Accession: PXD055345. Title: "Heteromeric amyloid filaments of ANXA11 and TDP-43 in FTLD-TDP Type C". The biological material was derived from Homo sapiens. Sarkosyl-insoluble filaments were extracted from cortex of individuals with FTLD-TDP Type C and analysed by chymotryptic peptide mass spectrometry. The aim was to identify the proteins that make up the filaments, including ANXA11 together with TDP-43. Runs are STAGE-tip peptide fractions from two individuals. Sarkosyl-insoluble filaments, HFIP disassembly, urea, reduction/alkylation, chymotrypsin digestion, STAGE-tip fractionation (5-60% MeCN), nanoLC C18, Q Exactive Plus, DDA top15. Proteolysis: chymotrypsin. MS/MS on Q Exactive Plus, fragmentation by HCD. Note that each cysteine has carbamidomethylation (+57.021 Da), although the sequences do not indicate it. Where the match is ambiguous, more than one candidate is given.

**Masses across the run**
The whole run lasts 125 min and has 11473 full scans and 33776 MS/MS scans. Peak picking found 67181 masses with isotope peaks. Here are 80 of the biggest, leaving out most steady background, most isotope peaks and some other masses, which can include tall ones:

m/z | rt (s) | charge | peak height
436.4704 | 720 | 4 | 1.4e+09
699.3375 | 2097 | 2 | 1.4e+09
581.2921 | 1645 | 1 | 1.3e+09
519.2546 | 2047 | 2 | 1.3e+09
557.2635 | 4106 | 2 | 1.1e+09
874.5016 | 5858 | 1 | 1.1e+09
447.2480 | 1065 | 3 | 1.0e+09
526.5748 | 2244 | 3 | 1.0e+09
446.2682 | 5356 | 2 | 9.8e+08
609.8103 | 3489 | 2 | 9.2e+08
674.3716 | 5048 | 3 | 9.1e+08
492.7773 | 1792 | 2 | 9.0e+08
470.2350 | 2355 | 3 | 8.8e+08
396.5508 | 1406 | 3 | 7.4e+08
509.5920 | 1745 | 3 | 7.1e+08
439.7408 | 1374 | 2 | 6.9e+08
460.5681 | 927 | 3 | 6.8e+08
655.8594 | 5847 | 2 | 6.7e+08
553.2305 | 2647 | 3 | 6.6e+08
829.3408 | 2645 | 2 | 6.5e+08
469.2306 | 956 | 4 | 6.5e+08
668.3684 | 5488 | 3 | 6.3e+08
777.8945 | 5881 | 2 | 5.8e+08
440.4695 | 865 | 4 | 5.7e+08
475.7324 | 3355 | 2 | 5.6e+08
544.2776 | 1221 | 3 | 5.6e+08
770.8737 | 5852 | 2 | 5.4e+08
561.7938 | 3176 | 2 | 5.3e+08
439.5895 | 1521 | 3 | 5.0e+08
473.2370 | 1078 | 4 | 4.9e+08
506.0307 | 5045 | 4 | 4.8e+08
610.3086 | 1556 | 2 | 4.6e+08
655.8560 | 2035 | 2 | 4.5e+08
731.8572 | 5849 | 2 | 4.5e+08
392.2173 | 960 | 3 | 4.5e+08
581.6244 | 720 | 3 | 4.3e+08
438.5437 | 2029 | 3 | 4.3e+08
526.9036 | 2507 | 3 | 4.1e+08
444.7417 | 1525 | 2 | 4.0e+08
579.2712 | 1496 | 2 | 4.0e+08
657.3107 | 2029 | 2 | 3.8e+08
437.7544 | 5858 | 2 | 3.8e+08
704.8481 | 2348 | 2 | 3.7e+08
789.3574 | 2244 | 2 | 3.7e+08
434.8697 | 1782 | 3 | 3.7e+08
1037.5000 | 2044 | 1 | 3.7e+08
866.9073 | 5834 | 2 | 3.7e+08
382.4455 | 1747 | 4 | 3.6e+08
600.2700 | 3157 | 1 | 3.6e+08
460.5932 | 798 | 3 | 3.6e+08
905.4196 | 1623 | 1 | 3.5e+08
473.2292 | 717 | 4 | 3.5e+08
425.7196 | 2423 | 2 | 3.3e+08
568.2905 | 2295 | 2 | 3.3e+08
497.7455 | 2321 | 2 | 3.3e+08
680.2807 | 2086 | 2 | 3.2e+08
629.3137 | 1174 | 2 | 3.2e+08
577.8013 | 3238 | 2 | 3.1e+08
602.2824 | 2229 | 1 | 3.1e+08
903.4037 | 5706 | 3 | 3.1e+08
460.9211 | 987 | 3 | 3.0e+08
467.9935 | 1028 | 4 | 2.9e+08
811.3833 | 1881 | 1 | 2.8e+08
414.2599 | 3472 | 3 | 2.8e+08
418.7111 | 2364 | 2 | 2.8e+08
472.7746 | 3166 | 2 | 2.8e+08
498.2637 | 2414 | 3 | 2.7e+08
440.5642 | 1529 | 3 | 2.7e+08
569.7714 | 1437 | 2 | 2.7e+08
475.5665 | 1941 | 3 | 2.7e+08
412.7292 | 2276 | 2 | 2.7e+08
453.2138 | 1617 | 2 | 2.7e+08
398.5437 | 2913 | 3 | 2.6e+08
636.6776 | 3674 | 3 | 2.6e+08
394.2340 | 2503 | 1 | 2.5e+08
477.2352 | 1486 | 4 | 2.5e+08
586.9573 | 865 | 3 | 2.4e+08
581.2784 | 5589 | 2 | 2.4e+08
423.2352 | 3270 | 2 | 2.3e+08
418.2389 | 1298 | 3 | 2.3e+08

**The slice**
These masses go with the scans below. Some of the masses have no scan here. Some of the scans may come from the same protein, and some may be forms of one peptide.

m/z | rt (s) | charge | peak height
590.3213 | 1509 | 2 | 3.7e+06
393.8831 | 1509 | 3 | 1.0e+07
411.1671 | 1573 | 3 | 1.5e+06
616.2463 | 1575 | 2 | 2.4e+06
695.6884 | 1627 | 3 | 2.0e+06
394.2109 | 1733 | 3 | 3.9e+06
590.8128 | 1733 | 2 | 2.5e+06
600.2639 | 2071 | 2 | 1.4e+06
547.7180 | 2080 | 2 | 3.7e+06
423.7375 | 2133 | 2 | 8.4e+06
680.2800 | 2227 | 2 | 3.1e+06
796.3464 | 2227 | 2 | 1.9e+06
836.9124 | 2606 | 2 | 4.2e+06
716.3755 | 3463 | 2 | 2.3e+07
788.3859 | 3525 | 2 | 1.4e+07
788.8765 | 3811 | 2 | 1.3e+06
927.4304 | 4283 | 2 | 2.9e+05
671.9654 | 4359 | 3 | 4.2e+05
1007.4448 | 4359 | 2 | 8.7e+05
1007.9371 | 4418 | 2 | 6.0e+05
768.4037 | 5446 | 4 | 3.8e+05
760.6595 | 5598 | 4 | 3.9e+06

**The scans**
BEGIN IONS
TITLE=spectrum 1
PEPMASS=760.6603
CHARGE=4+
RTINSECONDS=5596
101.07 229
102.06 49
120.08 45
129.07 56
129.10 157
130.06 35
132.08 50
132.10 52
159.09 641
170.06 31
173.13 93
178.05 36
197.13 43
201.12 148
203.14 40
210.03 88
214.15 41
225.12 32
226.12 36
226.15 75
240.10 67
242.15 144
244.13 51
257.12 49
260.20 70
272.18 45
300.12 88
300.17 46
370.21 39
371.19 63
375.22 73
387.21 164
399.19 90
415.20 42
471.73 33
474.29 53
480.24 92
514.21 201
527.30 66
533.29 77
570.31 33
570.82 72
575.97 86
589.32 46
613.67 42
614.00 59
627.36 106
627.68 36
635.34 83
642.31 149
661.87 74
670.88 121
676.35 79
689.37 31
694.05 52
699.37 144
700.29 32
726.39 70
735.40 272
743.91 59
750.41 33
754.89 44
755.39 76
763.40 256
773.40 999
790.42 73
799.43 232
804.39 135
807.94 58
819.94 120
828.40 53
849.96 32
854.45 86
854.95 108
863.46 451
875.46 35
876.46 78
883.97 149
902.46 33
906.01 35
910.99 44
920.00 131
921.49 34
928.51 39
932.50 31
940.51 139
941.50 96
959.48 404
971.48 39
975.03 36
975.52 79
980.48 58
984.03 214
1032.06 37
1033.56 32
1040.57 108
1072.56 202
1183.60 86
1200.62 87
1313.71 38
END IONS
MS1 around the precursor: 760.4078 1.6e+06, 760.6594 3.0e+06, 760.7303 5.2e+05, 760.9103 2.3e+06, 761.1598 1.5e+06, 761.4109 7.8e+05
Assigned peaks: 101.07 (imm Q); 102.06 (imm E); 129.07 (internal-GA); 132.10 (y1); 159.09 (imm W); 173.13 (a2); 201.12 (b2); 214.15 (internal-QL-CO); 226.15 (internal-PK); 242.15 (internal-QL); 244.13 (internal-DK); 257.12 (internal-QQ); 260.20 (y2); 272.18 (internal-LW-CO); 300.12 (internal-PSD); 300.17 (internal-LW); 370.21 (internal-QQL); 375.22 (y3); 387.21 (y7(2+)); 399.19 (internal-PSDV); 471.73 (y8-NH3(2+)); 474.29 (y4); 480.24 (y8(2+)); 514.21 (internal-PSDVD); 533.29 (b15(3+)); 570.82 (b11(2+)); 575.97 (b16(3+)); 589.32 (y5); 613.67 (b17(3+)); 614.00 (b17(3+) 13C); 627.36 (b12(2+)); 642.31 (internal-PSDVDK); 661.87 (b13-H2O(2+)); 670.88 (b13(2+)); 676.35 (y6); 694.05 (b19(3+)); 726.39 (b14-H2O(2+)); 735.40 (b14(2+)); 755.39 (y7-H2O); 773.40 (y7); 790.42 (b15-H2O(2+)); 799.43 (b15(2+)); 854.45 (b16-H2O(2+)); 854.95 (b16-NH3(2+)); 863.46 (b16(2+)); 910.99 (b17-H2O(2+)); 920.00 (b17(2+)); 959.48 (y8); 975.03 (b18-H2O(2+)); 975.52 (b18-NH3(2+)); 984.03 (b18(2+)); 1032.06 (b19-NH3(2+)); 1040.57 (b19(2+)); 1072.56 (y9); 1183.60 (y10-NH3); 1200.62 (y10); 1313.71 (y11)
Peptide: VTPKTTGARVELSEQQLQLWPSDVDKL isolated at M+1 (0.99)
Protein: 2',3'-cyclic-nucleotide 3'-phosphodiesterase (CNP, P09543)

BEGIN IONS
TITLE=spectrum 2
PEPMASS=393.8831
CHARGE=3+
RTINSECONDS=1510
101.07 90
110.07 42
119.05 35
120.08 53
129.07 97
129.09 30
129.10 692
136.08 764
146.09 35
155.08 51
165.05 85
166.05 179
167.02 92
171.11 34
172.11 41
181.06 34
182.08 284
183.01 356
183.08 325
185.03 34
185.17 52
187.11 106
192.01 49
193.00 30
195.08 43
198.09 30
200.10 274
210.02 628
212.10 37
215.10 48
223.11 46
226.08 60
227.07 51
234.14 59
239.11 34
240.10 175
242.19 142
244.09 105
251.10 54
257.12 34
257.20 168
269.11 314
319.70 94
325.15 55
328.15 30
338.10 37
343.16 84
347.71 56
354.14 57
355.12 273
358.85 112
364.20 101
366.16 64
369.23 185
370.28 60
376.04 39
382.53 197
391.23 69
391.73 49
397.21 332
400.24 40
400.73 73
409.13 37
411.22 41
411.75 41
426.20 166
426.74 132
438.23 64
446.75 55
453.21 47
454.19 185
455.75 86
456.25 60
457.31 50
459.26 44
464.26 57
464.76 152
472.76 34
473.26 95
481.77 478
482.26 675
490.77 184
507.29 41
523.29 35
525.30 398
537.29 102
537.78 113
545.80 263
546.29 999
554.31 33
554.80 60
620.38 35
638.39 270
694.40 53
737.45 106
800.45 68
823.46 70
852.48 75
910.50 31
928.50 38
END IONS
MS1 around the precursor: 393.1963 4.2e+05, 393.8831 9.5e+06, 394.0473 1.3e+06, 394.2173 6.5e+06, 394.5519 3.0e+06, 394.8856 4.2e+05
Assigned peaks: 101.07 (imm Q); 136.08 (imm Y); 172.11 (a2); 182.08 (y1); 183.08 (b2-NH3); 187.11 (internal-DV-CO); 200.10 (b2); 215.10 (internal-DV); 242.19 (internal-LK); 244.09 (internal-QD); 251.10 (y2-H2O); 257.12 (internal-QQ); 257.20 (internal-KK); 269.11 (y2); 319.70 (y5(2+)); 343.16 (internal-QDV); 369.23 (y6(2+)); 370.28 (internal-LKK); 397.21 (y3); 426.74 (y7(2+)); 457.31 (internal-LKKS); 481.77 (y8-H2O(2+)); 482.26 (y8-NH3(2+)); 490.77 (y8(2+)); 507.29 (y4-H2O); 525.30 (y4); 545.80 (y9-H2O(2+)); 546.29 (y9-NH3(2+)); 554.80 (y9(2+)); 638.39 (y5); 737.45 (y6); 852.48 (y7)
Peptide: AQQDVLKKSY (0.99)
Protein: 2',3'-cyclic-nucleotide 3'-phosphodiesterase (CNP, P09543)

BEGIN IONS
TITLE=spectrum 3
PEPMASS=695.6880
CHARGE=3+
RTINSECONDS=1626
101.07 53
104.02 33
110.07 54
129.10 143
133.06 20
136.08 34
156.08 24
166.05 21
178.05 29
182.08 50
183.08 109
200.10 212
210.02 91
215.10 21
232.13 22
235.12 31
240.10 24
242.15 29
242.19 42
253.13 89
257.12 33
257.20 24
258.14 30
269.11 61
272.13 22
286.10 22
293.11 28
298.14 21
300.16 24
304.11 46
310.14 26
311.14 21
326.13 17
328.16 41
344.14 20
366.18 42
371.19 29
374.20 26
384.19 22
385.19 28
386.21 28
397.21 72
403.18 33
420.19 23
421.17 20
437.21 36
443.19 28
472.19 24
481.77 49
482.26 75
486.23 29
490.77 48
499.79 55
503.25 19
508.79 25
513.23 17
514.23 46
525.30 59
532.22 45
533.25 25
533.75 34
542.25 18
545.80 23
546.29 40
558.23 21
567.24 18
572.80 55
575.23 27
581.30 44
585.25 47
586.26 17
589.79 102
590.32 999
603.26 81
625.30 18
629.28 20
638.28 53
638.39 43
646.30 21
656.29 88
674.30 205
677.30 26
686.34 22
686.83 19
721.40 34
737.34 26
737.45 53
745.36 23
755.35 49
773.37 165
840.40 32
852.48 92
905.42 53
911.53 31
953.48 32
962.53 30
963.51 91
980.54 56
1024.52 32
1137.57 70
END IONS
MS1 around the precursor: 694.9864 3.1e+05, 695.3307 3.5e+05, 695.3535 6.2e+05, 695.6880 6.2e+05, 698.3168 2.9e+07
Assigned peaks: 101.07 (imm Q); 136.08 (imm Y); 182.08 (y1); 269.11 (y2); 328.16 (internal-AQQ); 397.21 (y3); 443.19 (internal-AQQD); 481.77 (y8-H2O(2+)); 482.26 (y8-NH3(2+)); 490.77 (y8(2+)); 525.30 (y4); 545.80 (y9-H2O(2+)); 546.29 (y9-NH3(2+)); 590.32 (y10(2+)); 638.39 (y5); 737.45 (y6); 852.48 (y7); 962.53 (y8-H2O); 963.51 (y8-NH3); 980.54 (y8)
Peptide: GKAPGAEEYAQQDVLKKSY isolated at M+3 (0.95); or GKAPGAEEYAQ(deam)QDVLKKSY isolated at M+2 (0.05)
The extra dalton could be deamidation or an isotope peak.
Protein: 2',3'-cyclic-nucleotide 3'-phosphodiesterase (CNP, P09543)

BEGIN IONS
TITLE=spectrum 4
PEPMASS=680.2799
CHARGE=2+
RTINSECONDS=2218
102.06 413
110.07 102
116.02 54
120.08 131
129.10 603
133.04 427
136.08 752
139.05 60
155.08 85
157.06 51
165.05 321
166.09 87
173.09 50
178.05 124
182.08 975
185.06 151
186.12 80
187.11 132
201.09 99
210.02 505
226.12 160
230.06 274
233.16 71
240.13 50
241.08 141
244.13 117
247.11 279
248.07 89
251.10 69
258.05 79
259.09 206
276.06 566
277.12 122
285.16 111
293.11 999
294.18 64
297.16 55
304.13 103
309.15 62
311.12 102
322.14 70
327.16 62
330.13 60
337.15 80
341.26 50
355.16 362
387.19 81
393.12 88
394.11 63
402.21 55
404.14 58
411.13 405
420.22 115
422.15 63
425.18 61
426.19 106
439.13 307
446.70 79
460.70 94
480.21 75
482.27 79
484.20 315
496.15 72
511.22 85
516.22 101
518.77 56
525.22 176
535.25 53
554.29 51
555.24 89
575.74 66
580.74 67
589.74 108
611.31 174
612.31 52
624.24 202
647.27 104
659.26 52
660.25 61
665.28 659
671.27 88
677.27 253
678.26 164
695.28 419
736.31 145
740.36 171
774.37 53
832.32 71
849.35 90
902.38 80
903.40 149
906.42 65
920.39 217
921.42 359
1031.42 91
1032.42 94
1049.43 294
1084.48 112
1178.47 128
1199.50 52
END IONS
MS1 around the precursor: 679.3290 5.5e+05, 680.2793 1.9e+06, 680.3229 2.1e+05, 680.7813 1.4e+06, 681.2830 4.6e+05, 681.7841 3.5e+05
Assigned peaks: 102.06 (imm E); 133.04 (a1); 136.08 (imm Y); 155.08 (internal-PG); 173.09 (internal-AE-CO); 182.08 (y1); 186.12 (internal-GK); 201.09 (internal-AE); 226.12 (internal-APG); 241.08 (internal-EE-H2O); 248.07 (a2); 258.05 (b2-H2O); 259.09 (internal-EE); 276.06 (b2); 293.11 (y2-H2O); 297.16 (internal-APGA); 311.12 (y2); 330.13 (internal-AEE); 355.16 (internal-PGAE); 411.13 (a3); 420.22 (internal-YGKA); 422.15 (y3-H2O); 425.18 (b8(2+)); 439.13 (b3); 460.70 (b9(2+)); 484.20 (internal-PGAEE); 496.15 (b4); 516.22 (b10-H2O(2+)); 525.22 (b10(2+)); 580.74 (b11-H2O(2+)); 589.74 (b11(2+)); 624.24 (b5); 647.27 (y6-H2O); 665.28 (y6); 677.27 (b6-H2O); 678.26 (b6-NH3); 695.28 (b6); 736.31 (y7); 849.35 (b8); 902.38 (b9-H2O); 920.39 (b9); 921.42 (y9); 1031.42 (b10-H2O); 1032.42 (b10-NH3); 1049.43 (b10); 1084.48 (y10); 1178.47 (b11)
Peptide: CDYGKAPGAEEY (0.99)
Protein: 2',3'-cyclic-nucleotide 3'-phosphodiesterase (CNP, P09543)

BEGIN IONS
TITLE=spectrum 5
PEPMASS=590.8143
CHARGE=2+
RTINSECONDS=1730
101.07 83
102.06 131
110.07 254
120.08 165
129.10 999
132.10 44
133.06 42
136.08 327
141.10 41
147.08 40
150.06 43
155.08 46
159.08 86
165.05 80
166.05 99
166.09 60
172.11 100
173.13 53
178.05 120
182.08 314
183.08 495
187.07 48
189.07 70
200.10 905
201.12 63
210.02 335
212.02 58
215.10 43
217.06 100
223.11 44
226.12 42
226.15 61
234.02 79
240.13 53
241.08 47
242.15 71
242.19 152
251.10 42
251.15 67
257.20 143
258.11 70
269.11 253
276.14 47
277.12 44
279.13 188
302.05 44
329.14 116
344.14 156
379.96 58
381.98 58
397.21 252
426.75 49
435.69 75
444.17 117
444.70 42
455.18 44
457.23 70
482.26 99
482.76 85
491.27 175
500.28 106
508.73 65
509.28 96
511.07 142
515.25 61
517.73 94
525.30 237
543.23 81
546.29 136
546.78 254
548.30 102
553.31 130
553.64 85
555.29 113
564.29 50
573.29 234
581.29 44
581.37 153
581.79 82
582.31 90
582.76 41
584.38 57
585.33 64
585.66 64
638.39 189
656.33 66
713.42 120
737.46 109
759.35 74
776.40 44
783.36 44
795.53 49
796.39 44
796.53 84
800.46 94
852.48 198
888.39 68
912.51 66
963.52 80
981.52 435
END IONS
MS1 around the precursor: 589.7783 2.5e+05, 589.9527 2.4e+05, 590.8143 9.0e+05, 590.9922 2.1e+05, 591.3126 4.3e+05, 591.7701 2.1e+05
Compared with scan 2, this peptide measures about 0.99 Da heavier. Shared peaks include scan 2's y1, y2, y3, y4, y5, y6, y7 and y7(2+). Shifted by that mass, divided by the ion's charge: scan 2's y8(2+) to 491.27, y9(2+) to 555.29.
Assigned peaks: 101.07 (imm Q); 136.08 (imm Y); 172.11 (a2); 182.08 (y1); 183.08 (b2-NH3); 200.10 (b2); 215.10 (internal-DV); 242.19 (internal-LK); 251.10 (y2-H2O); 257.20 (internal-KK); 258.11 (internal-QQ(deam)); 269.11 (y2); 329.14 (b3); 344.14 (internal-Q(deam)DV); 397.21 (y3); 426.75 (y7(2+)); 444.17 (b4); 457.23 (internal-Q(deam)DVL); 482.26 (y8-H2O(2+)); 482.76 (y8-NH3(2+)); 491.27 (y8(2+)); 500.28 (b9(2+)); 525.30 (y4); 543.23 (b5); 546.29 (y9-H2O(2+)); 546.78 (y9-NH3(2+)); 555.29 (y9(2+)); 582.31 (precursor-NH3(2+)); 638.39 (y5); 656.33 (b6); 737.46 (y6); 852.48 (y7); 912.51 (b8); 963.52 (y8-H2O); 981.52 (y8)
Peptide: AQQ(deam)DVLKKSY (0.99)
Protein: 2',3'-cyclic-nucleotide 3'-phosphodiesterase (CNP, P09543)

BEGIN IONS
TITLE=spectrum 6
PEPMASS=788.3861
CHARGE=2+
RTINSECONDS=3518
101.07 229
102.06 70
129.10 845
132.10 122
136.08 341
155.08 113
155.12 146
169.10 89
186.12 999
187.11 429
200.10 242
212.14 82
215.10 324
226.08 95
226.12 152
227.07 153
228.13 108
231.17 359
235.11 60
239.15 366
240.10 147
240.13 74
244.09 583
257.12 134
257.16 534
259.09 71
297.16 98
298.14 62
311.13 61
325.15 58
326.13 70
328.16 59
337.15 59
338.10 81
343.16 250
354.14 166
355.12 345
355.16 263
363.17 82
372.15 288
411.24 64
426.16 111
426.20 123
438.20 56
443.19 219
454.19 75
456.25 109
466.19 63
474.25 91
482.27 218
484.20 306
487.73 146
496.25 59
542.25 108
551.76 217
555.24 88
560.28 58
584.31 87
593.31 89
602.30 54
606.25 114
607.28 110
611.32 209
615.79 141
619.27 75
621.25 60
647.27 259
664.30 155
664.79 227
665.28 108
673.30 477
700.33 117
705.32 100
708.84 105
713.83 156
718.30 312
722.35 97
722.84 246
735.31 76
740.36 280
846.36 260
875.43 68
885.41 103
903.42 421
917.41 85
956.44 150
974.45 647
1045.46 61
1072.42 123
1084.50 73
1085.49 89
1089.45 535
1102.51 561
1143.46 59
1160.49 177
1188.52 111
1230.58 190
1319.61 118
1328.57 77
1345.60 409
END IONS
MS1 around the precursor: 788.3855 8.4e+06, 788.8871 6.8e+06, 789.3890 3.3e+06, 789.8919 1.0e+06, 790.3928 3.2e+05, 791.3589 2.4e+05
Assigned peaks: 101.07 (imm Q); 102.06 (imm E); 132.10 (y1); 136.08 (imm Y); 155.08 (internal-PG); 169.10 (b2-NH3); 186.12 (b2); 187.11 (internal-DV-CO); 200.10 (internal-AQ); 215.10 (internal-DV); 226.12 (internal-APG); 231.17 (y2); 235.11 (internal-YA); 239.15 (b3-H2O); 240.13 (b3-NH3); 244.09 (internal-QD); 257.12 (internal-QQ); 257.16 (b3); 259.09 (internal-EE); 297.16 (b7-H2O(2+)); 328.16 (internal-AQQ); 343.16 (internal-QDV); 355.16 (internal-PGAE); 363.17 (internal-YAQ); 372.15 (internal-QQD); 411.24 (b5); 443.19 (internal-AQQD); 474.25 (y4); 482.27 (b6); 484.20 (internal-PGAEE); 487.73 (b10(2+)); 551.76 (b11(2+)); 584.31 (y5-H2O); 593.31 (b7-H2O); 607.28 (b12-NH3(2+)); 611.32 (b7); 615.79 (b12(2+)); 647.27 (internal-PGAEEY); 664.30 (b13-H2O(2+)); 664.79 (b13-NH3(2+)); 673.30 (b13(2+)); 713.83 (b14-H2O(2+)); 722.35 (b8-H2O); 722.84 (b14(2+)); 740.36 (b8); 875.43 (a9); 885.41 (b9-H2O); 903.42 (b9); 956.44 (b10-H2O); 974.45 (b10); 1084.50 (b11-H2O); 1085.49 (b11-NH3); 1102.51 (b11); 1230.58 (b12); 1319.61 (y12); 1328.57 (b13-NH3); 1345.60 (b13)
Peptide: GKAPGAEEYAQQDVL (0.99)
Protein: 2',3'-cyclic-nucleotide 3'-phosphodiesterase (CNP, P09543)

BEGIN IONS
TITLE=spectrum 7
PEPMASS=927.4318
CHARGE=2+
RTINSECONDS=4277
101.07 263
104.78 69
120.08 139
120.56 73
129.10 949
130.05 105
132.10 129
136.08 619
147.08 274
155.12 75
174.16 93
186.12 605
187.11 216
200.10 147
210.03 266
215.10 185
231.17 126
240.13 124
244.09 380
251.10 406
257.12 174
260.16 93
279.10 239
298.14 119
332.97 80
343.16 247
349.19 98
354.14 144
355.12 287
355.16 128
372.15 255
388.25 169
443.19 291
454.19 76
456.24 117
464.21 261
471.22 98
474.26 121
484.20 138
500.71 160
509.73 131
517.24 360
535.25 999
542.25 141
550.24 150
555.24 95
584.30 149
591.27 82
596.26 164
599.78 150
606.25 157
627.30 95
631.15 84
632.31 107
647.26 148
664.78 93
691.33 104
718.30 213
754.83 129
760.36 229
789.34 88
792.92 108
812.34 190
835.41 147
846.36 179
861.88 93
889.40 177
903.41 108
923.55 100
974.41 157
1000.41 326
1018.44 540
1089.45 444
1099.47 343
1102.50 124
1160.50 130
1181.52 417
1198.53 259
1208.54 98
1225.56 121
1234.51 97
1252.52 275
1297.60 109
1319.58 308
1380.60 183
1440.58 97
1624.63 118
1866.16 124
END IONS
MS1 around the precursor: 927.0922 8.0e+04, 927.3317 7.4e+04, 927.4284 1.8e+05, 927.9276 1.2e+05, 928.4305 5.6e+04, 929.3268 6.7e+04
Against scan 6, this peptide measures about 278.09 Da heavier. Recurring here: that scan's y1, y2 and y4. Moved by the same mass: scan 6's b2 to 464.21 (b4 here), b3 to 535.25 (b5 here), b6 to 760.36 (b8 here), b7 to 889.40 (b9 here), b8 to 1018.44 (b10 here).
Assigned peaks: 101.07 (imm Q); 132.10 (y1); 136.08 (imm Y); 231.17 (y2); 251.10 (a2); 279.10 (b2); 343.16 (internal-QDV); 349.19 (internal-YGK); 355.16 (internal-PGAE); 372.15 (internal-QQD); 443.19 (internal-AQQD); 456.24 (y4-H2O); 464.21 (b4); 474.26 (y4); 509.73 (b10(2+)); 517.24 (b5-H2O); 535.25 (b5); 584.30 (y5-H2O); 591.27 (b11(2+)); 632.31 (b6); 754.83 (b14(2+)); 760.36 (b8); 812.34 (b15(2+)); 861.88 (b16(2+)); 889.40 (b9); 1018.44 (b10); 1181.52 (b11); 1380.60 (b13)
Peptide: DYGKAPGAEEYAQQDVL (0.99)
Protein: 2',3'-cyclic-nucleotide 3'-phosphodiesterase (CNP, P09543)

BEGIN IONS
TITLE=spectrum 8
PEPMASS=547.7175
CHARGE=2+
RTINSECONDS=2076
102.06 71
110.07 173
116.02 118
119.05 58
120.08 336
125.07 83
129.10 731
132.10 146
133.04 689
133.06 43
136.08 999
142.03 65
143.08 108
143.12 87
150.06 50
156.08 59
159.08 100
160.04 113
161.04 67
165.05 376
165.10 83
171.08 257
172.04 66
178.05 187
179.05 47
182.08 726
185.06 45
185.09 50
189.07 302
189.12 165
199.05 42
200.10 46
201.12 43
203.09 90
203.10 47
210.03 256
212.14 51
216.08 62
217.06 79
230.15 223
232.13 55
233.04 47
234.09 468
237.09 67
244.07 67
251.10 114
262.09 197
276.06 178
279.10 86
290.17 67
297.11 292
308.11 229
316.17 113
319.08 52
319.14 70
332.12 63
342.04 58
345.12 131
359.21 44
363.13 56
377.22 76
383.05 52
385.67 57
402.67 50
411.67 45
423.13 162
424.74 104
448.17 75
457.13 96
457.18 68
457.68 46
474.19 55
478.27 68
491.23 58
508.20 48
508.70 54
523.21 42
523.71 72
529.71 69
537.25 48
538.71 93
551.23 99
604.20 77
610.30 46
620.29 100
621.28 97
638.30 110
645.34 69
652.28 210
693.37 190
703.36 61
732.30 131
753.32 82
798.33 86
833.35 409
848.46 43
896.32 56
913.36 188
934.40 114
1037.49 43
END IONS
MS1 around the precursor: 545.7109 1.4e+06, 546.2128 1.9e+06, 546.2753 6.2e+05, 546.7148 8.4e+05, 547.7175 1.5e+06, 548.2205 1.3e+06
Assigned peaks: 120.08 (imm F); 133.04 (a1); 136.08 (imm Y); 182.08 (y1); 185.09 (internal-TT-H2O); 203.10 (internal-TT); 212.14 (internal-TK-H2O); 230.15 (internal-TK); 234.09 (a2); 244.07 (b2-H2O); 262.09 (b2); 276.06 (internal-CD); 279.10 (y2-H2O); 297.11 (y2); 308.11 (internal-FC); 345.12 (b3-H2O); 359.21 (internal-TKF-H2O); 363.13 (b3); 377.22 (internal-TKF); 423.13 (internal-FCD); 448.17 (b7-H2O(2+)); 457.18 (b7(2+)); 478.27 (internal-TTKF); 491.23 (b4); 537.25 (internal-TKFC); 538.71 (precursor-H2O(2+)); 551.23 (internal-KFCD); 620.29 (b5-H2O); 621.28 (b5-NH3); 638.30 (b5); 732.30 (y5); 798.33 (b6); 833.35 (y6); 896.32 (b7-NH3); 913.36 (b7); 934.40 (y7)
Peptide: CTTKFCDY (0.99)
Protein: 2',3'-cyclic-nucleotide 3'-phosphodiesterase (CNP, P09543)

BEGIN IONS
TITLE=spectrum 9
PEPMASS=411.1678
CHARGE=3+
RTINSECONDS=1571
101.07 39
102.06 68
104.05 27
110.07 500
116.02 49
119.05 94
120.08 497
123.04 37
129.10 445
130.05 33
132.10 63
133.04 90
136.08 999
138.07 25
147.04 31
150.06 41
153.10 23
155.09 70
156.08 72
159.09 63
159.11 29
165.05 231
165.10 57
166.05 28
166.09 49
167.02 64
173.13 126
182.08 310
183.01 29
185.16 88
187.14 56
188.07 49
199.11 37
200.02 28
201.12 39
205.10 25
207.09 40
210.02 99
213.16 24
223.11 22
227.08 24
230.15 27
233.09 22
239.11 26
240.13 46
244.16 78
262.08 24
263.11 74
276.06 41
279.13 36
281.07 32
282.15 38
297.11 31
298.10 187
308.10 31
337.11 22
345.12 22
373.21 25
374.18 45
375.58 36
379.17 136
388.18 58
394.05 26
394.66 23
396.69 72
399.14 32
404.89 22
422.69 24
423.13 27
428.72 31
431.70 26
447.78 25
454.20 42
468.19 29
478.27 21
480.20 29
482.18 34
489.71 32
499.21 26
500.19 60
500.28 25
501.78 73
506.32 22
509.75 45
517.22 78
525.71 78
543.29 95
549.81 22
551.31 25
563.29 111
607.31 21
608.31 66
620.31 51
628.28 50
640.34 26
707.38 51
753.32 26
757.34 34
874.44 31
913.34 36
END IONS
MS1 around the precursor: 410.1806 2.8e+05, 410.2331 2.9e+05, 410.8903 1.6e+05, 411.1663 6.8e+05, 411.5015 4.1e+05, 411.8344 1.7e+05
Compared with scan 8, this peptide measures about 137.06 Da heavier. Recurring here: scan 8's y1. Moved by the same mass, divided by the ion's charge: scan 8's b2 to 399.14 (b3 here), b3 to 500.19 (b4 here), b4 to 628.28 (b5 here), b7(2+) to 525.71 (b8(2+) here).
Assigned peaks: 110.07 (imm H); 120.08 (imm F); 133.04 (imm C(cam)); 136.08 (imm Y); 182.08 (y1); 230.15 (internal-TK); 262.08 (internal-CT); 276.06 (internal-CD); 298.10 (b2); 308.10 (internal-FC); 379.17 (b6-H2O(2+)); 388.18 (b6(2+)); 399.14 (b3); 423.13 (internal-FCD); 468.19 (b7(2+)); 478.27 (internal-TTKF); 482.18 (b4-H2O); 500.19 (b4); 525.71 (b8(2+)); 628.28 (b5); 757.34 (b6-H2O)
Peptide: HCTTKFCDY (0.99)
Protein: 2',3'-cyclic-nucleotide 3'-phosphodiesterase (CNP, P09543)

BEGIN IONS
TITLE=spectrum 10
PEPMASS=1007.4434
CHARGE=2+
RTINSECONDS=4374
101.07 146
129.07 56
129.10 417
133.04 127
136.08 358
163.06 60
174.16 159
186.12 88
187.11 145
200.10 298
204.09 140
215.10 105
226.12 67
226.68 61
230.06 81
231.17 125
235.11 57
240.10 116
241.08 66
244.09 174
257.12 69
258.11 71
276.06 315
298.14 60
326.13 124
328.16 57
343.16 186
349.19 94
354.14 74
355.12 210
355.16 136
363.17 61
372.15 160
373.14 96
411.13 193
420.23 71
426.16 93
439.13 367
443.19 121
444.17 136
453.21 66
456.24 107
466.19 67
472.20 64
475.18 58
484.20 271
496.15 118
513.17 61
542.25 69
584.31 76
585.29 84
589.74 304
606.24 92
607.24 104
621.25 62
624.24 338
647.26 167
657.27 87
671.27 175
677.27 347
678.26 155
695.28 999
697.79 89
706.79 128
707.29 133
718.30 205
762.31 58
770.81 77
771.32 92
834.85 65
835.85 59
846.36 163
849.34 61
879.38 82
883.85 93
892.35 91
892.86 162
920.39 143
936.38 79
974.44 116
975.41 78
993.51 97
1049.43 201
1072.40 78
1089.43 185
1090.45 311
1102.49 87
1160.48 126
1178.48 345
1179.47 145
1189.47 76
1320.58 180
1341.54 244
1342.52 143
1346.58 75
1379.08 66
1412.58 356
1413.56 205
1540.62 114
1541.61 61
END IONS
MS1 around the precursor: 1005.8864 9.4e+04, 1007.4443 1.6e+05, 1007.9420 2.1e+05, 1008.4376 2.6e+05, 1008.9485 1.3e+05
Relative to scan 7, this peptide measures about 160.02 Da heavier. Shared peaks include scan 7's y2. Moved by the same mass: that scan's b2 to 439.13 (b3 here), b4 to 624.24 (b5 here), b5 to 695.28 (b6 here), b8 to 920.39 (b9 here), b9 to 1049.43 (b10 here).
Assigned peaks: 101.07 (imm Q); 129.07 (internal-GA); 133.04 (a1); 136.08 (imm Y); 186.12 (internal-GK); 187.11 (internal-DV-CO); 200.10 (internal-AQ); 215.10 (internal-DV); 226.12 (internal-APG); 231.17 (y2); 235.11 (internal-YA); 240.10 (internal-GAE-H2O); 244.09 (internal-QD); 257.12 (internal-QQ); 258.11 (internal-GAE); 276.06 (b2); 328.16 (internal-AQQ); 343.16 (internal-QDV); 349.19 (internal-YGK); 355.16 (internal-PGAE); 363.17 (internal-YAQ); 372.15 (internal-QQD); 411.13 (a3); 420.23 (internal-YGKA); 439.13 (b3); 443.19 (internal-AQQD); 456.24 (y4-H2O); 484.20 (internal-PGAEE); 496.15 (b4); 584.31 (y5-H2O); 585.29 (y5-NH3); 589.74 (b11(2+)); 606.24 (b5-H2O); 624.24 (b5); 647.26 (internal-PGAEEY); 671.27 (b12(2+)); 677.27 (b6-H2O); 678.26 (b6-NH3); 695.28 (b6); 697.79 (b13-H2O(2+)); 706.79 (b13(2+)); 707.29 (b13(2+) 13C); 762.31 (b14-NH3(2+)); 770.81 (b14(2+)); 771.32 (b14(2+) 13C); 834.85 (b15(2+)); 849.34 (b8); 883.85 (b16-NH3(2+)); 892.35 (b16(2+)); 892.86 (b16(2+) 13C); 920.39 (b9); 1049.43 (b10); 1160.48 (b11-H2O); 1178.48 (b11); 1341.54 (b12); 1412.58 (b13); 1540.62 (b14)
Peptide: CDYGKAPGAEEYAQQDVL (0.99)
Protein: 2',3'-cyclic-nucleotide 3'-phosphodiesterase (CNP, P09543)

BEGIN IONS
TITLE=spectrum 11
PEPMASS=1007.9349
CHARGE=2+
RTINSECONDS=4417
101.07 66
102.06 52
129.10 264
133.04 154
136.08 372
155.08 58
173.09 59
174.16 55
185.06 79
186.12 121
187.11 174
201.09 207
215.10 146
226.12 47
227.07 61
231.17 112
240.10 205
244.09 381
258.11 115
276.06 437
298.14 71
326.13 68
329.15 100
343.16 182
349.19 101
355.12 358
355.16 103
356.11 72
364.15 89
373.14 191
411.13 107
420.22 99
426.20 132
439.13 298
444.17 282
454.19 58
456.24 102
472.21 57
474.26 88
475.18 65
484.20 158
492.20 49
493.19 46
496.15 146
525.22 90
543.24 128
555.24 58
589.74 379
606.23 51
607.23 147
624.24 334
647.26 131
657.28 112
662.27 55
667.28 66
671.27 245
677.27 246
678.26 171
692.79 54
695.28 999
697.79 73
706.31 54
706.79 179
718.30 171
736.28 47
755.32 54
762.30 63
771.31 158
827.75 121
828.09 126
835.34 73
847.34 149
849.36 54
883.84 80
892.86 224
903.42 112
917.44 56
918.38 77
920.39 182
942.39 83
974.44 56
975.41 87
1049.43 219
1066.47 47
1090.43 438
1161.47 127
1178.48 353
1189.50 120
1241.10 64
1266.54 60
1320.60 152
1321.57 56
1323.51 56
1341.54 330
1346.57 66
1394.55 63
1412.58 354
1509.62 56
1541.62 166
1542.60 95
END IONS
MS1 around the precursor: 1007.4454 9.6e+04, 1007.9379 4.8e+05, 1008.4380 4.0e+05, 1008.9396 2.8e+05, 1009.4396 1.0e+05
Relative to scan 10, the neutral mass is about 0.98 Da heavier. The peaks in common include that scan's b10, b11, b11(2+), b12, b12(2+), b13, b13(2+) and y2. Moved by the same mass, divided by the ion's charge: that scan's b14 to 1541.62, b14(2+) to 771.31, b15(2+) to 835.34, b16(2+) to 892.86.
Assigned peaks: 101.07 (imm Q); 102.06 (imm E); 133.04 (a1); 136.08 (imm Y); 155.08 (internal-PG); 173.09 (internal-AE-CO); 186.12 (internal-GK); 187.11 (internal-DV-CO); 201.09 (internal-AE); 215.10 (internal-DV); 226.12 (internal-APG); 231.17 (y2); 244.09 (internal-QD); 258.11 (internal-Q(deam)Q); 276.06 (b2); 329.15 (internal-AQ(deam)Q); 343.16 (internal-QDV); 349.19 (internal-YGK); 355.16 (internal-PGAE); 364.15 (internal-EYA); 373.14 (internal-Q(deam)QD); 411.13 (a3); 420.22 (internal-YGKA); 439.13 (b3); 444.17 (internal-AQ(deam)QD); 456.24 (y4-H2O); 472.21 (internal-Q(deam)QDV); 474.26 (y4); 484.20 (internal-PGAEE); 492.20 (internal-YAQ(deam)Q); 493.19 (internal-AEEY); 496.15 (b4); 525.22 (b10(2+)); 589.74 (b11(2+)); 606.23 (b5-H2O); 624.24 (b5); 647.26 (internal-PGAEEY); 662.27 (b12-H2O(2+)); 667.28 (a6); 671.27 (b12(2+)); 677.27 (b6-H2O); 678.26 (b6-NH3); 695.28 (b6); 697.79 (b13-H2O(2+)); 706.79 (b13(2+)); 762.30 (b14-H2O(2+)); 771.31 (b14(2+)); 835.34 (b15(2+)); 849.36 (b8); 883.84 (b16-H2O(2+)); 892.86 (b16(2+)); 920.39 (b9); 942.39 (b17(2+)); 1049.43 (b10); 1178.48 (b11); 1320.60 (y12); 1341.54 (b12); 1412.58 (b13); 1541.62 (b14)
Peptide: CDYGKAPGAEEYAQ(deam)QDVL (0.99)
Protein: 2',3'-cyclic-nucleotide 3'-phosphodiesterase (CNP, P09543)

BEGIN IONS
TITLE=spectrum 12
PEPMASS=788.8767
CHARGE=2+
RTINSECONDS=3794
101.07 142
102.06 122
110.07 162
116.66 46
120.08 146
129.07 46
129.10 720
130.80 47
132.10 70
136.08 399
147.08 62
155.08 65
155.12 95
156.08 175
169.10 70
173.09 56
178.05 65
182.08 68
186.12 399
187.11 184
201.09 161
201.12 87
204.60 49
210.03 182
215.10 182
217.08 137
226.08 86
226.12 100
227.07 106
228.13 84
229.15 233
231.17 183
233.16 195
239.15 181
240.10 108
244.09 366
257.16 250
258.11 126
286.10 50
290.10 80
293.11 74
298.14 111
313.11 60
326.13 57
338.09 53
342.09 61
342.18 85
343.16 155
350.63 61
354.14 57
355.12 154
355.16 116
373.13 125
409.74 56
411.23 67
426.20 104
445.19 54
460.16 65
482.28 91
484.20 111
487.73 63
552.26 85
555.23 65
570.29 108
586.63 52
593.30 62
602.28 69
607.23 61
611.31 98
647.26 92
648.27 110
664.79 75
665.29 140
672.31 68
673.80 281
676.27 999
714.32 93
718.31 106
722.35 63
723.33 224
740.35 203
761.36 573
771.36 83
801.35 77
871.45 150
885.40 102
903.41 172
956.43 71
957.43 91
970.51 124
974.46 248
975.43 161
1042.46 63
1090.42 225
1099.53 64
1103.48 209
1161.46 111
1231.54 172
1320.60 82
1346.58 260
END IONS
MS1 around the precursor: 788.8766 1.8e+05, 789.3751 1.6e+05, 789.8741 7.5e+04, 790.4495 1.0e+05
Compared with scan 6, the neutral mass is about 0.98 Da heavier. Recurring here: scan 6's b6, b7, b8, b9, b10, b10(2+), y1 and y2. Shifted by that mass, divided by the ion's charge: scan 6's b11 to 1103.48, b11(2+) to 552.26, b12 to 1231.54, b13 to 1346.58, b13(2+) to 673.80.
Assigned peaks: 101.07 (imm Q); 102.06 (imm E); 132.10 (y1); 136.08 (imm Y); 169.10 (b2-NH3); 186.12 (b2); 226.12 (internal-APG); 231.17 (y2); 239.15 (b3-H2O); 240.10 (internal-GAE-H2O); 257.16 (b3); 258.11 (internal-GAE); 343.16 (internal-QDV); 355.16 (internal-PGAE); 373.13 (internal-Q(deam)QD); 411.23 (b5); 482.28 (b6); 484.20 (internal-PGAEE); 487.73 (b10(2+)); 552.26 (b11(2+)); 593.30 (b7-H2O); 611.31 (b7); 664.79 (b13-H2O(2+)); 665.29 (b13-NH3(2+)); 673.80 (b13(2+)); 714.32 (b14-H2O(2+)); 722.35 (b8-H2O); 723.33 (b14(2+)); 740.35 (b8); 885.40 (b9-H2O); 903.41 (b9); 956.43 (b10-H2O); 957.43 (b10-NH3); 974.46 (b10); 1103.48 (b11); 1231.54 (b12); 1320.60 (y12); 1346.58 (b13)
Peptide: GKAPGAEEYAQ(deam)QDVL (0.95); or GKAPGAEEYAQQ(deam)DVL (0.05)
The peaks do not settle the modification site.
Protein: 2',3'-cyclic-nucleotide 3'-phosphodiesterase (CNP, P09543)

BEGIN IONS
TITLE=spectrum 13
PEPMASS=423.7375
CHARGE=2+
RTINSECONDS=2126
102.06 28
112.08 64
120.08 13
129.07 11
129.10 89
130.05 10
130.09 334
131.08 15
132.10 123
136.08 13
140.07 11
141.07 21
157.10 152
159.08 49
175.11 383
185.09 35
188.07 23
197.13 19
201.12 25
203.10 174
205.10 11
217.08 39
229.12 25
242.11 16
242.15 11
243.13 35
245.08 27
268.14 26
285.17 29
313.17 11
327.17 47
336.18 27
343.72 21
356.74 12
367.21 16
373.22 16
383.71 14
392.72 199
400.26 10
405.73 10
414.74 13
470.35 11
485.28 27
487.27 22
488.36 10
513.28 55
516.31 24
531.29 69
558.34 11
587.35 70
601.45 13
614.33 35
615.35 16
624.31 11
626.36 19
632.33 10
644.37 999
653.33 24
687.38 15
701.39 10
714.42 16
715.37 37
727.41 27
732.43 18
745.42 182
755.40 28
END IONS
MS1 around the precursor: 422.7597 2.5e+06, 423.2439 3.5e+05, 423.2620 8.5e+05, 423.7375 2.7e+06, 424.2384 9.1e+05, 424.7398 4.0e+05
Assigned peaks: 102.06 (imm E); 129.07 (internal-GA); 131.08 (internal-TG-CO); 132.10 (y1); 141.07 (internal-TG-H2O); 159.08 (internal-TG); 175.11 (a2); 185.09 (b2-H2O); 201.12 (internal-VE-CO); 203.10 (b2); 229.12 (internal-VE); 242.11 (b3-H2O); 243.13 (y2-H2O); 285.17 (internal-GAR); 373.22 (y7(2+)); 487.27 (b5); 516.31 (y4); 587.35 (y5); 626.36 (y6-H2O); 644.37 (y6); 687.38 (a7); 715.37 (b7); 727.41 (y7-H2O); 745.42 (y7)
Peptide: TTGARVEL (0.99)
Protein: 2',3'-cyclic-nucleotide 3'-phosphodiesterase (CNP, P09543)

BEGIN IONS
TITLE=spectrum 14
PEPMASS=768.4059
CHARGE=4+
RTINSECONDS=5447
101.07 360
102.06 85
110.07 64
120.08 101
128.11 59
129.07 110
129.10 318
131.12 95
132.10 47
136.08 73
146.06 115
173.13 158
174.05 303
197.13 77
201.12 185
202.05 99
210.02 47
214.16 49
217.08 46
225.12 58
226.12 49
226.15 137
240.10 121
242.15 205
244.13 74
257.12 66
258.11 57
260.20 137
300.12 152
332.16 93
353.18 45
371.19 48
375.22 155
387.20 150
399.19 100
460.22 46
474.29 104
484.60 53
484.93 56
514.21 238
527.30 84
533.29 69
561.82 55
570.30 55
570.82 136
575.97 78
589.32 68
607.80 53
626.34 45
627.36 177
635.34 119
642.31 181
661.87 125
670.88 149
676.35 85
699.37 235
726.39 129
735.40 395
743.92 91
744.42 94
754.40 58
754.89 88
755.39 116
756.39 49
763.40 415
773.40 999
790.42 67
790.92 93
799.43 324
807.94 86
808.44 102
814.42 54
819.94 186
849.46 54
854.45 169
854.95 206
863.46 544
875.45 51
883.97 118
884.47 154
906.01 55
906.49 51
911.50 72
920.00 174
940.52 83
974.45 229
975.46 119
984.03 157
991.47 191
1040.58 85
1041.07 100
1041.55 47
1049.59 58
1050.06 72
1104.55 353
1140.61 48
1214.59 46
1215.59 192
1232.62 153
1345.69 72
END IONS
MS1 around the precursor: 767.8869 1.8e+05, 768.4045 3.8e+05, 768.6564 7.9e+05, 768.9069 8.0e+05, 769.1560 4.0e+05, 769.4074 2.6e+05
Assigned peaks: 101.07 (imm Q); 102.06 (imm E); 129.07 (internal-GA); 132.10 (y1); 173.13 (a2); 201.12 (b2); 214.16 (internal-QL-CO); 217.08 (internal-SE); 226.15 (internal-PK); 240.10 (internal-EQ-H2O); 242.15 (internal-QL); 244.13 (internal-DK); 257.12 (internal-QQ); 258.11 (internal-EQ); 260.20 (y2); 300.12 (internal-PSD); 332.16 (internal-LW(diox)); 375.22 (y3); 387.20 (y7(2+)); 399.19 (internal-PSDV); 460.22 (internal-QLW(diox)); 474.29 (y4); 514.21 (internal-PSDVD); 533.29 (b15(3+)); 561.82 (b11-H2O(2+)); 570.82 (b11(2+)); 575.97 (b16(3+)); 589.32 (y5); 607.80 (y10-H2O(2+)); 627.36 (b12(2+)); 642.31 (internal-PSDVDK); 661.87 (b13-H2O(2+)); 670.88 (b13(2+)); 676.35 (y6); 726.39 (b14-H2O(2+)); 735.40 (b14(2+)); 755.39 (y7-H2O); 773.40 (y7); 790.42 (b15-H2O(2+)); 790.92 (b15-H2O(2+) 13C); 799.43 (b15(2+)); 854.45 (b16-H2O(2+)); 854.95 (b16-NH3(2+)); 863.46 (b16(2+)); 920.00 (b17(2+)); 974.45 (y8-NH3); 984.03 (b18(2+)); 991.47 (y8); 1040.58 (b19(2+)); 1104.55 (y9); 1140.61 (b20-H2O(2+)); 1215.59 (y10-NH3); 1232.62 (y10); 1345.69 (y11)
Peptide: VTPKTTGARVELSEQQLQLW(diox)PSDVDKL (0.90)
Protein: 2',3'-cyclic-nucleotide 3'-phosphodiesterase (CNP, P09543)

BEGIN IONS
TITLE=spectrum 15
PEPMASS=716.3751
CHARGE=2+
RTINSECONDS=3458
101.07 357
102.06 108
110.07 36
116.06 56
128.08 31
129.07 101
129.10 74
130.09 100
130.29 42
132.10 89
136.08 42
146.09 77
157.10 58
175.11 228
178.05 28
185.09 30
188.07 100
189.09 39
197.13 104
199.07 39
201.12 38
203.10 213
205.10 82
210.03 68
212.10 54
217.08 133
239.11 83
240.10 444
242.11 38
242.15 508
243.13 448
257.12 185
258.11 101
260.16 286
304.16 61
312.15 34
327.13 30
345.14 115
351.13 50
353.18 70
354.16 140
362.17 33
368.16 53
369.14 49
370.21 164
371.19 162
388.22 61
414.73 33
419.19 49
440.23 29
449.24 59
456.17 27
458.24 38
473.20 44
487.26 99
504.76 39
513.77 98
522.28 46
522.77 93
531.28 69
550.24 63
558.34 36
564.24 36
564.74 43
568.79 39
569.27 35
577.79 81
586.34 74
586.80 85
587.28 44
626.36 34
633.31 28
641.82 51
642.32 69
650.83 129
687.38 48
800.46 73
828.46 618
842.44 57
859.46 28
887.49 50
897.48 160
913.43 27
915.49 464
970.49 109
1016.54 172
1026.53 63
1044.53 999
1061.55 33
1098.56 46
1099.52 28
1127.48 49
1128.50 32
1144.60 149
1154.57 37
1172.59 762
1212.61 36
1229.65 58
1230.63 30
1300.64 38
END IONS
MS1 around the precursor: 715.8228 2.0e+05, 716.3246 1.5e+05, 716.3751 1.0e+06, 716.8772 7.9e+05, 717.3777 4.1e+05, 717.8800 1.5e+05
Against scan 13, this peptide measures about 585.28 Da heavier. The peaks in common include scan 13's b2, b5 and y1. Moved by the same mass: that scan's b7 to 1300.64 (b12 here), y6 to 1229.65 (y11 here).
Assigned peaks: 101.07 (imm Q); 102.06 (imm E); 129.07 (internal-GA); 132.10 (y1); 175.11 (a2); 185.09 (b2-H2O); 189.09 (internal-SE-CO); 199.07 (internal-SE-H2O); 201.12 (internal-LS); 203.10 (b2); 217.08 (internal-SE); 240.10 (internal-EQ-H2O); 242.11 (b3-H2O); 242.15 (y2-H2O); 243.13 (y2-NH3); 257.12 (internal-QQ); 258.11 (internal-EQ); 260.16 (y2); 327.13 (internal-SEQ-H2O); 345.14 (internal-SEQ); 370.21 (y3-H2O); 371.19 (y3-NH3); 388.22 (y3); 414.73 (b8(2+)); 449.24 (b9-H2O(2+)); 473.20 (internal-SEQQ); 487.26 (b5); 513.77 (b10-H2O(2+)); 522.77 (b10(2+)); 577.79 (b11-H2O(2+)); 586.80 (b11(2+)); 641.82 (b12-H2O(2+)); 642.32 (b12-H2O(2+) 13C); 650.83 (b12(2+)); 800.46 (a8); 828.46 (b8); 887.49 (a9); 897.48 (b9-H2O); 915.49 (b9); 1016.54 (a10); 1026.53 (b10-H2O); 1044.53 (b10); 1144.60 (a11); 1154.57 (b11-H2O); 1172.59 (b11); 1212.61 (y11-NH3); 1229.65 (y11); 1300.64 (b12)
Peptide: TTGARVELSEQQL (0.99)
Protein: 2',3'-cyclic-nucleotide 3'-phosphodiesterase (CNP, P09543)

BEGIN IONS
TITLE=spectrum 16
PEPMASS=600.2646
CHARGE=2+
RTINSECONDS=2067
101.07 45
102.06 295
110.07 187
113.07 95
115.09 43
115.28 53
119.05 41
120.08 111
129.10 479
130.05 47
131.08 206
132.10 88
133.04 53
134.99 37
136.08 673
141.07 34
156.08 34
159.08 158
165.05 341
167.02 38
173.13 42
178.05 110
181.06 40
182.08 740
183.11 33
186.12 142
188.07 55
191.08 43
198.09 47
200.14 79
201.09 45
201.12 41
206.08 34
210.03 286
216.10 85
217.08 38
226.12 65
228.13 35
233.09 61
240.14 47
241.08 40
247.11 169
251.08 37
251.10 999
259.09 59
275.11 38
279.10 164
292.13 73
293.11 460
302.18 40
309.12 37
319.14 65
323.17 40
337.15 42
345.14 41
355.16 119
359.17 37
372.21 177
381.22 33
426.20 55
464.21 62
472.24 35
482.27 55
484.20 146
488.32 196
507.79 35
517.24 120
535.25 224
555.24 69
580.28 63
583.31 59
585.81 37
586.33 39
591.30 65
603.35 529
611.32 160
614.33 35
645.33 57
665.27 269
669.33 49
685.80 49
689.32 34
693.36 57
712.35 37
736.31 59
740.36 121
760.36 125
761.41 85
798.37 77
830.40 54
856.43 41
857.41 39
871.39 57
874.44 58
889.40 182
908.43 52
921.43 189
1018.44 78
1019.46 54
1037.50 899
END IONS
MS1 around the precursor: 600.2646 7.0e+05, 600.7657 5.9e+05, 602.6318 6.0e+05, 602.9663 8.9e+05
Compared with scan 4, this peptide measures about 160.03 Da lighter. Recurring here: that scan's y1, y6, y7 and y9. Moved by the same mass: that scan's b3 to 279.10 (b2 here), b5 to 464.21 (b4 here), b6 to 535.25 (b5 here), b8 to 689.32 (b7 here), b9 to 760.36 (b8 here).
Assigned peaks: 102.06 (imm E); 136.08 (imm Y); 182.08 (y1); 226.12 (internal-APG); 251.10 (a2); 279.10 (b2); 293.11 (y2-H2O); 355.16 (internal-PGAE); 464.21 (b4); 484.20 (internal-PGAEE); 517.24 (b5-H2O); 535.25 (b5); 665.27 (y6); 689.32 (b7); 736.31 (y7); 760.36 (b8); 871.39 (b9-H2O); 889.40 (b9); 921.43 (y9); 1018.44 (b10)
Peptide: DYGKAPGAEEY (0.99)
Protein: 2',3'-cyclic-nucleotide 3'-phosphodiesterase (CNP, P09543)

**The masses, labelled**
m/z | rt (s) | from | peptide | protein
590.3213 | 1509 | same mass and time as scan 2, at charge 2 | AQQDVLKKSY | CNP
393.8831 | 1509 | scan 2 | AQQDVLKKSY | CNP
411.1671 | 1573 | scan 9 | HCTTKFCDY | CNP
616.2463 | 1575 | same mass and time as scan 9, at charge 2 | HCTTKFCDY | CNP
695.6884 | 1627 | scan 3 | GKAPGAEEYAQQDVLKKSY isolated at M+3 | CNP
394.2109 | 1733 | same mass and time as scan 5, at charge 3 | AQQ(deam)DVLKKSY | CNP
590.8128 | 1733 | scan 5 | AQQ(deam)DVLKKSY | CNP
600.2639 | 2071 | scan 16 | DYGKAPGAEEY | CNP
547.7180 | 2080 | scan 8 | CTTKFCDY | CNP
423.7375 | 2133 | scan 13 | TTGARVEL | CNP
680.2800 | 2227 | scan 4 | CDYGKAPGAEEY | CNP
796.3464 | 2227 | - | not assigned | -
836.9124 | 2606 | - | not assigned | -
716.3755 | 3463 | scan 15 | TTGARVELSEQQL | CNP
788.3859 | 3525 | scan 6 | GKAPGAEEYAQQDVL | CNP
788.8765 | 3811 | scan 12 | GKAPGAEEYAQ(deam)QDVL (site uncertain) | CNP
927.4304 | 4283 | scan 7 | DYGKAPGAEEYAQQDVL | CNP
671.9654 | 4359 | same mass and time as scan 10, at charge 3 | CDYGKAPGAEEYAQQDVL | CNP
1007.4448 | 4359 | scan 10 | CDYGKAPGAEEYAQQDVL | CNP
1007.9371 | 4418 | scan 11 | CDYGKAPGAEEYAQ(deam)QDVL | CNP
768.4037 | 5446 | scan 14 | VTPKTTGARVELSEQQLQLW(diox)PSDVDKL | CNP
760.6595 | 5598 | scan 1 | VTPKTTGARVELSEQQLQLWPSDVDKL isolated at M+1 | CNP

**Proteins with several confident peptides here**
- Scans 1, 2, 3, 4, 5, 6, 7, 8, 9, 10, 11, 12, 13, 14, 15 and 16: 12 peptides of 2',3'-cyclic-nucleotide 3'-phosphodiesterase (CNP, P09543). These scans cover residues 251-278 and 291-317 of its 421 residues.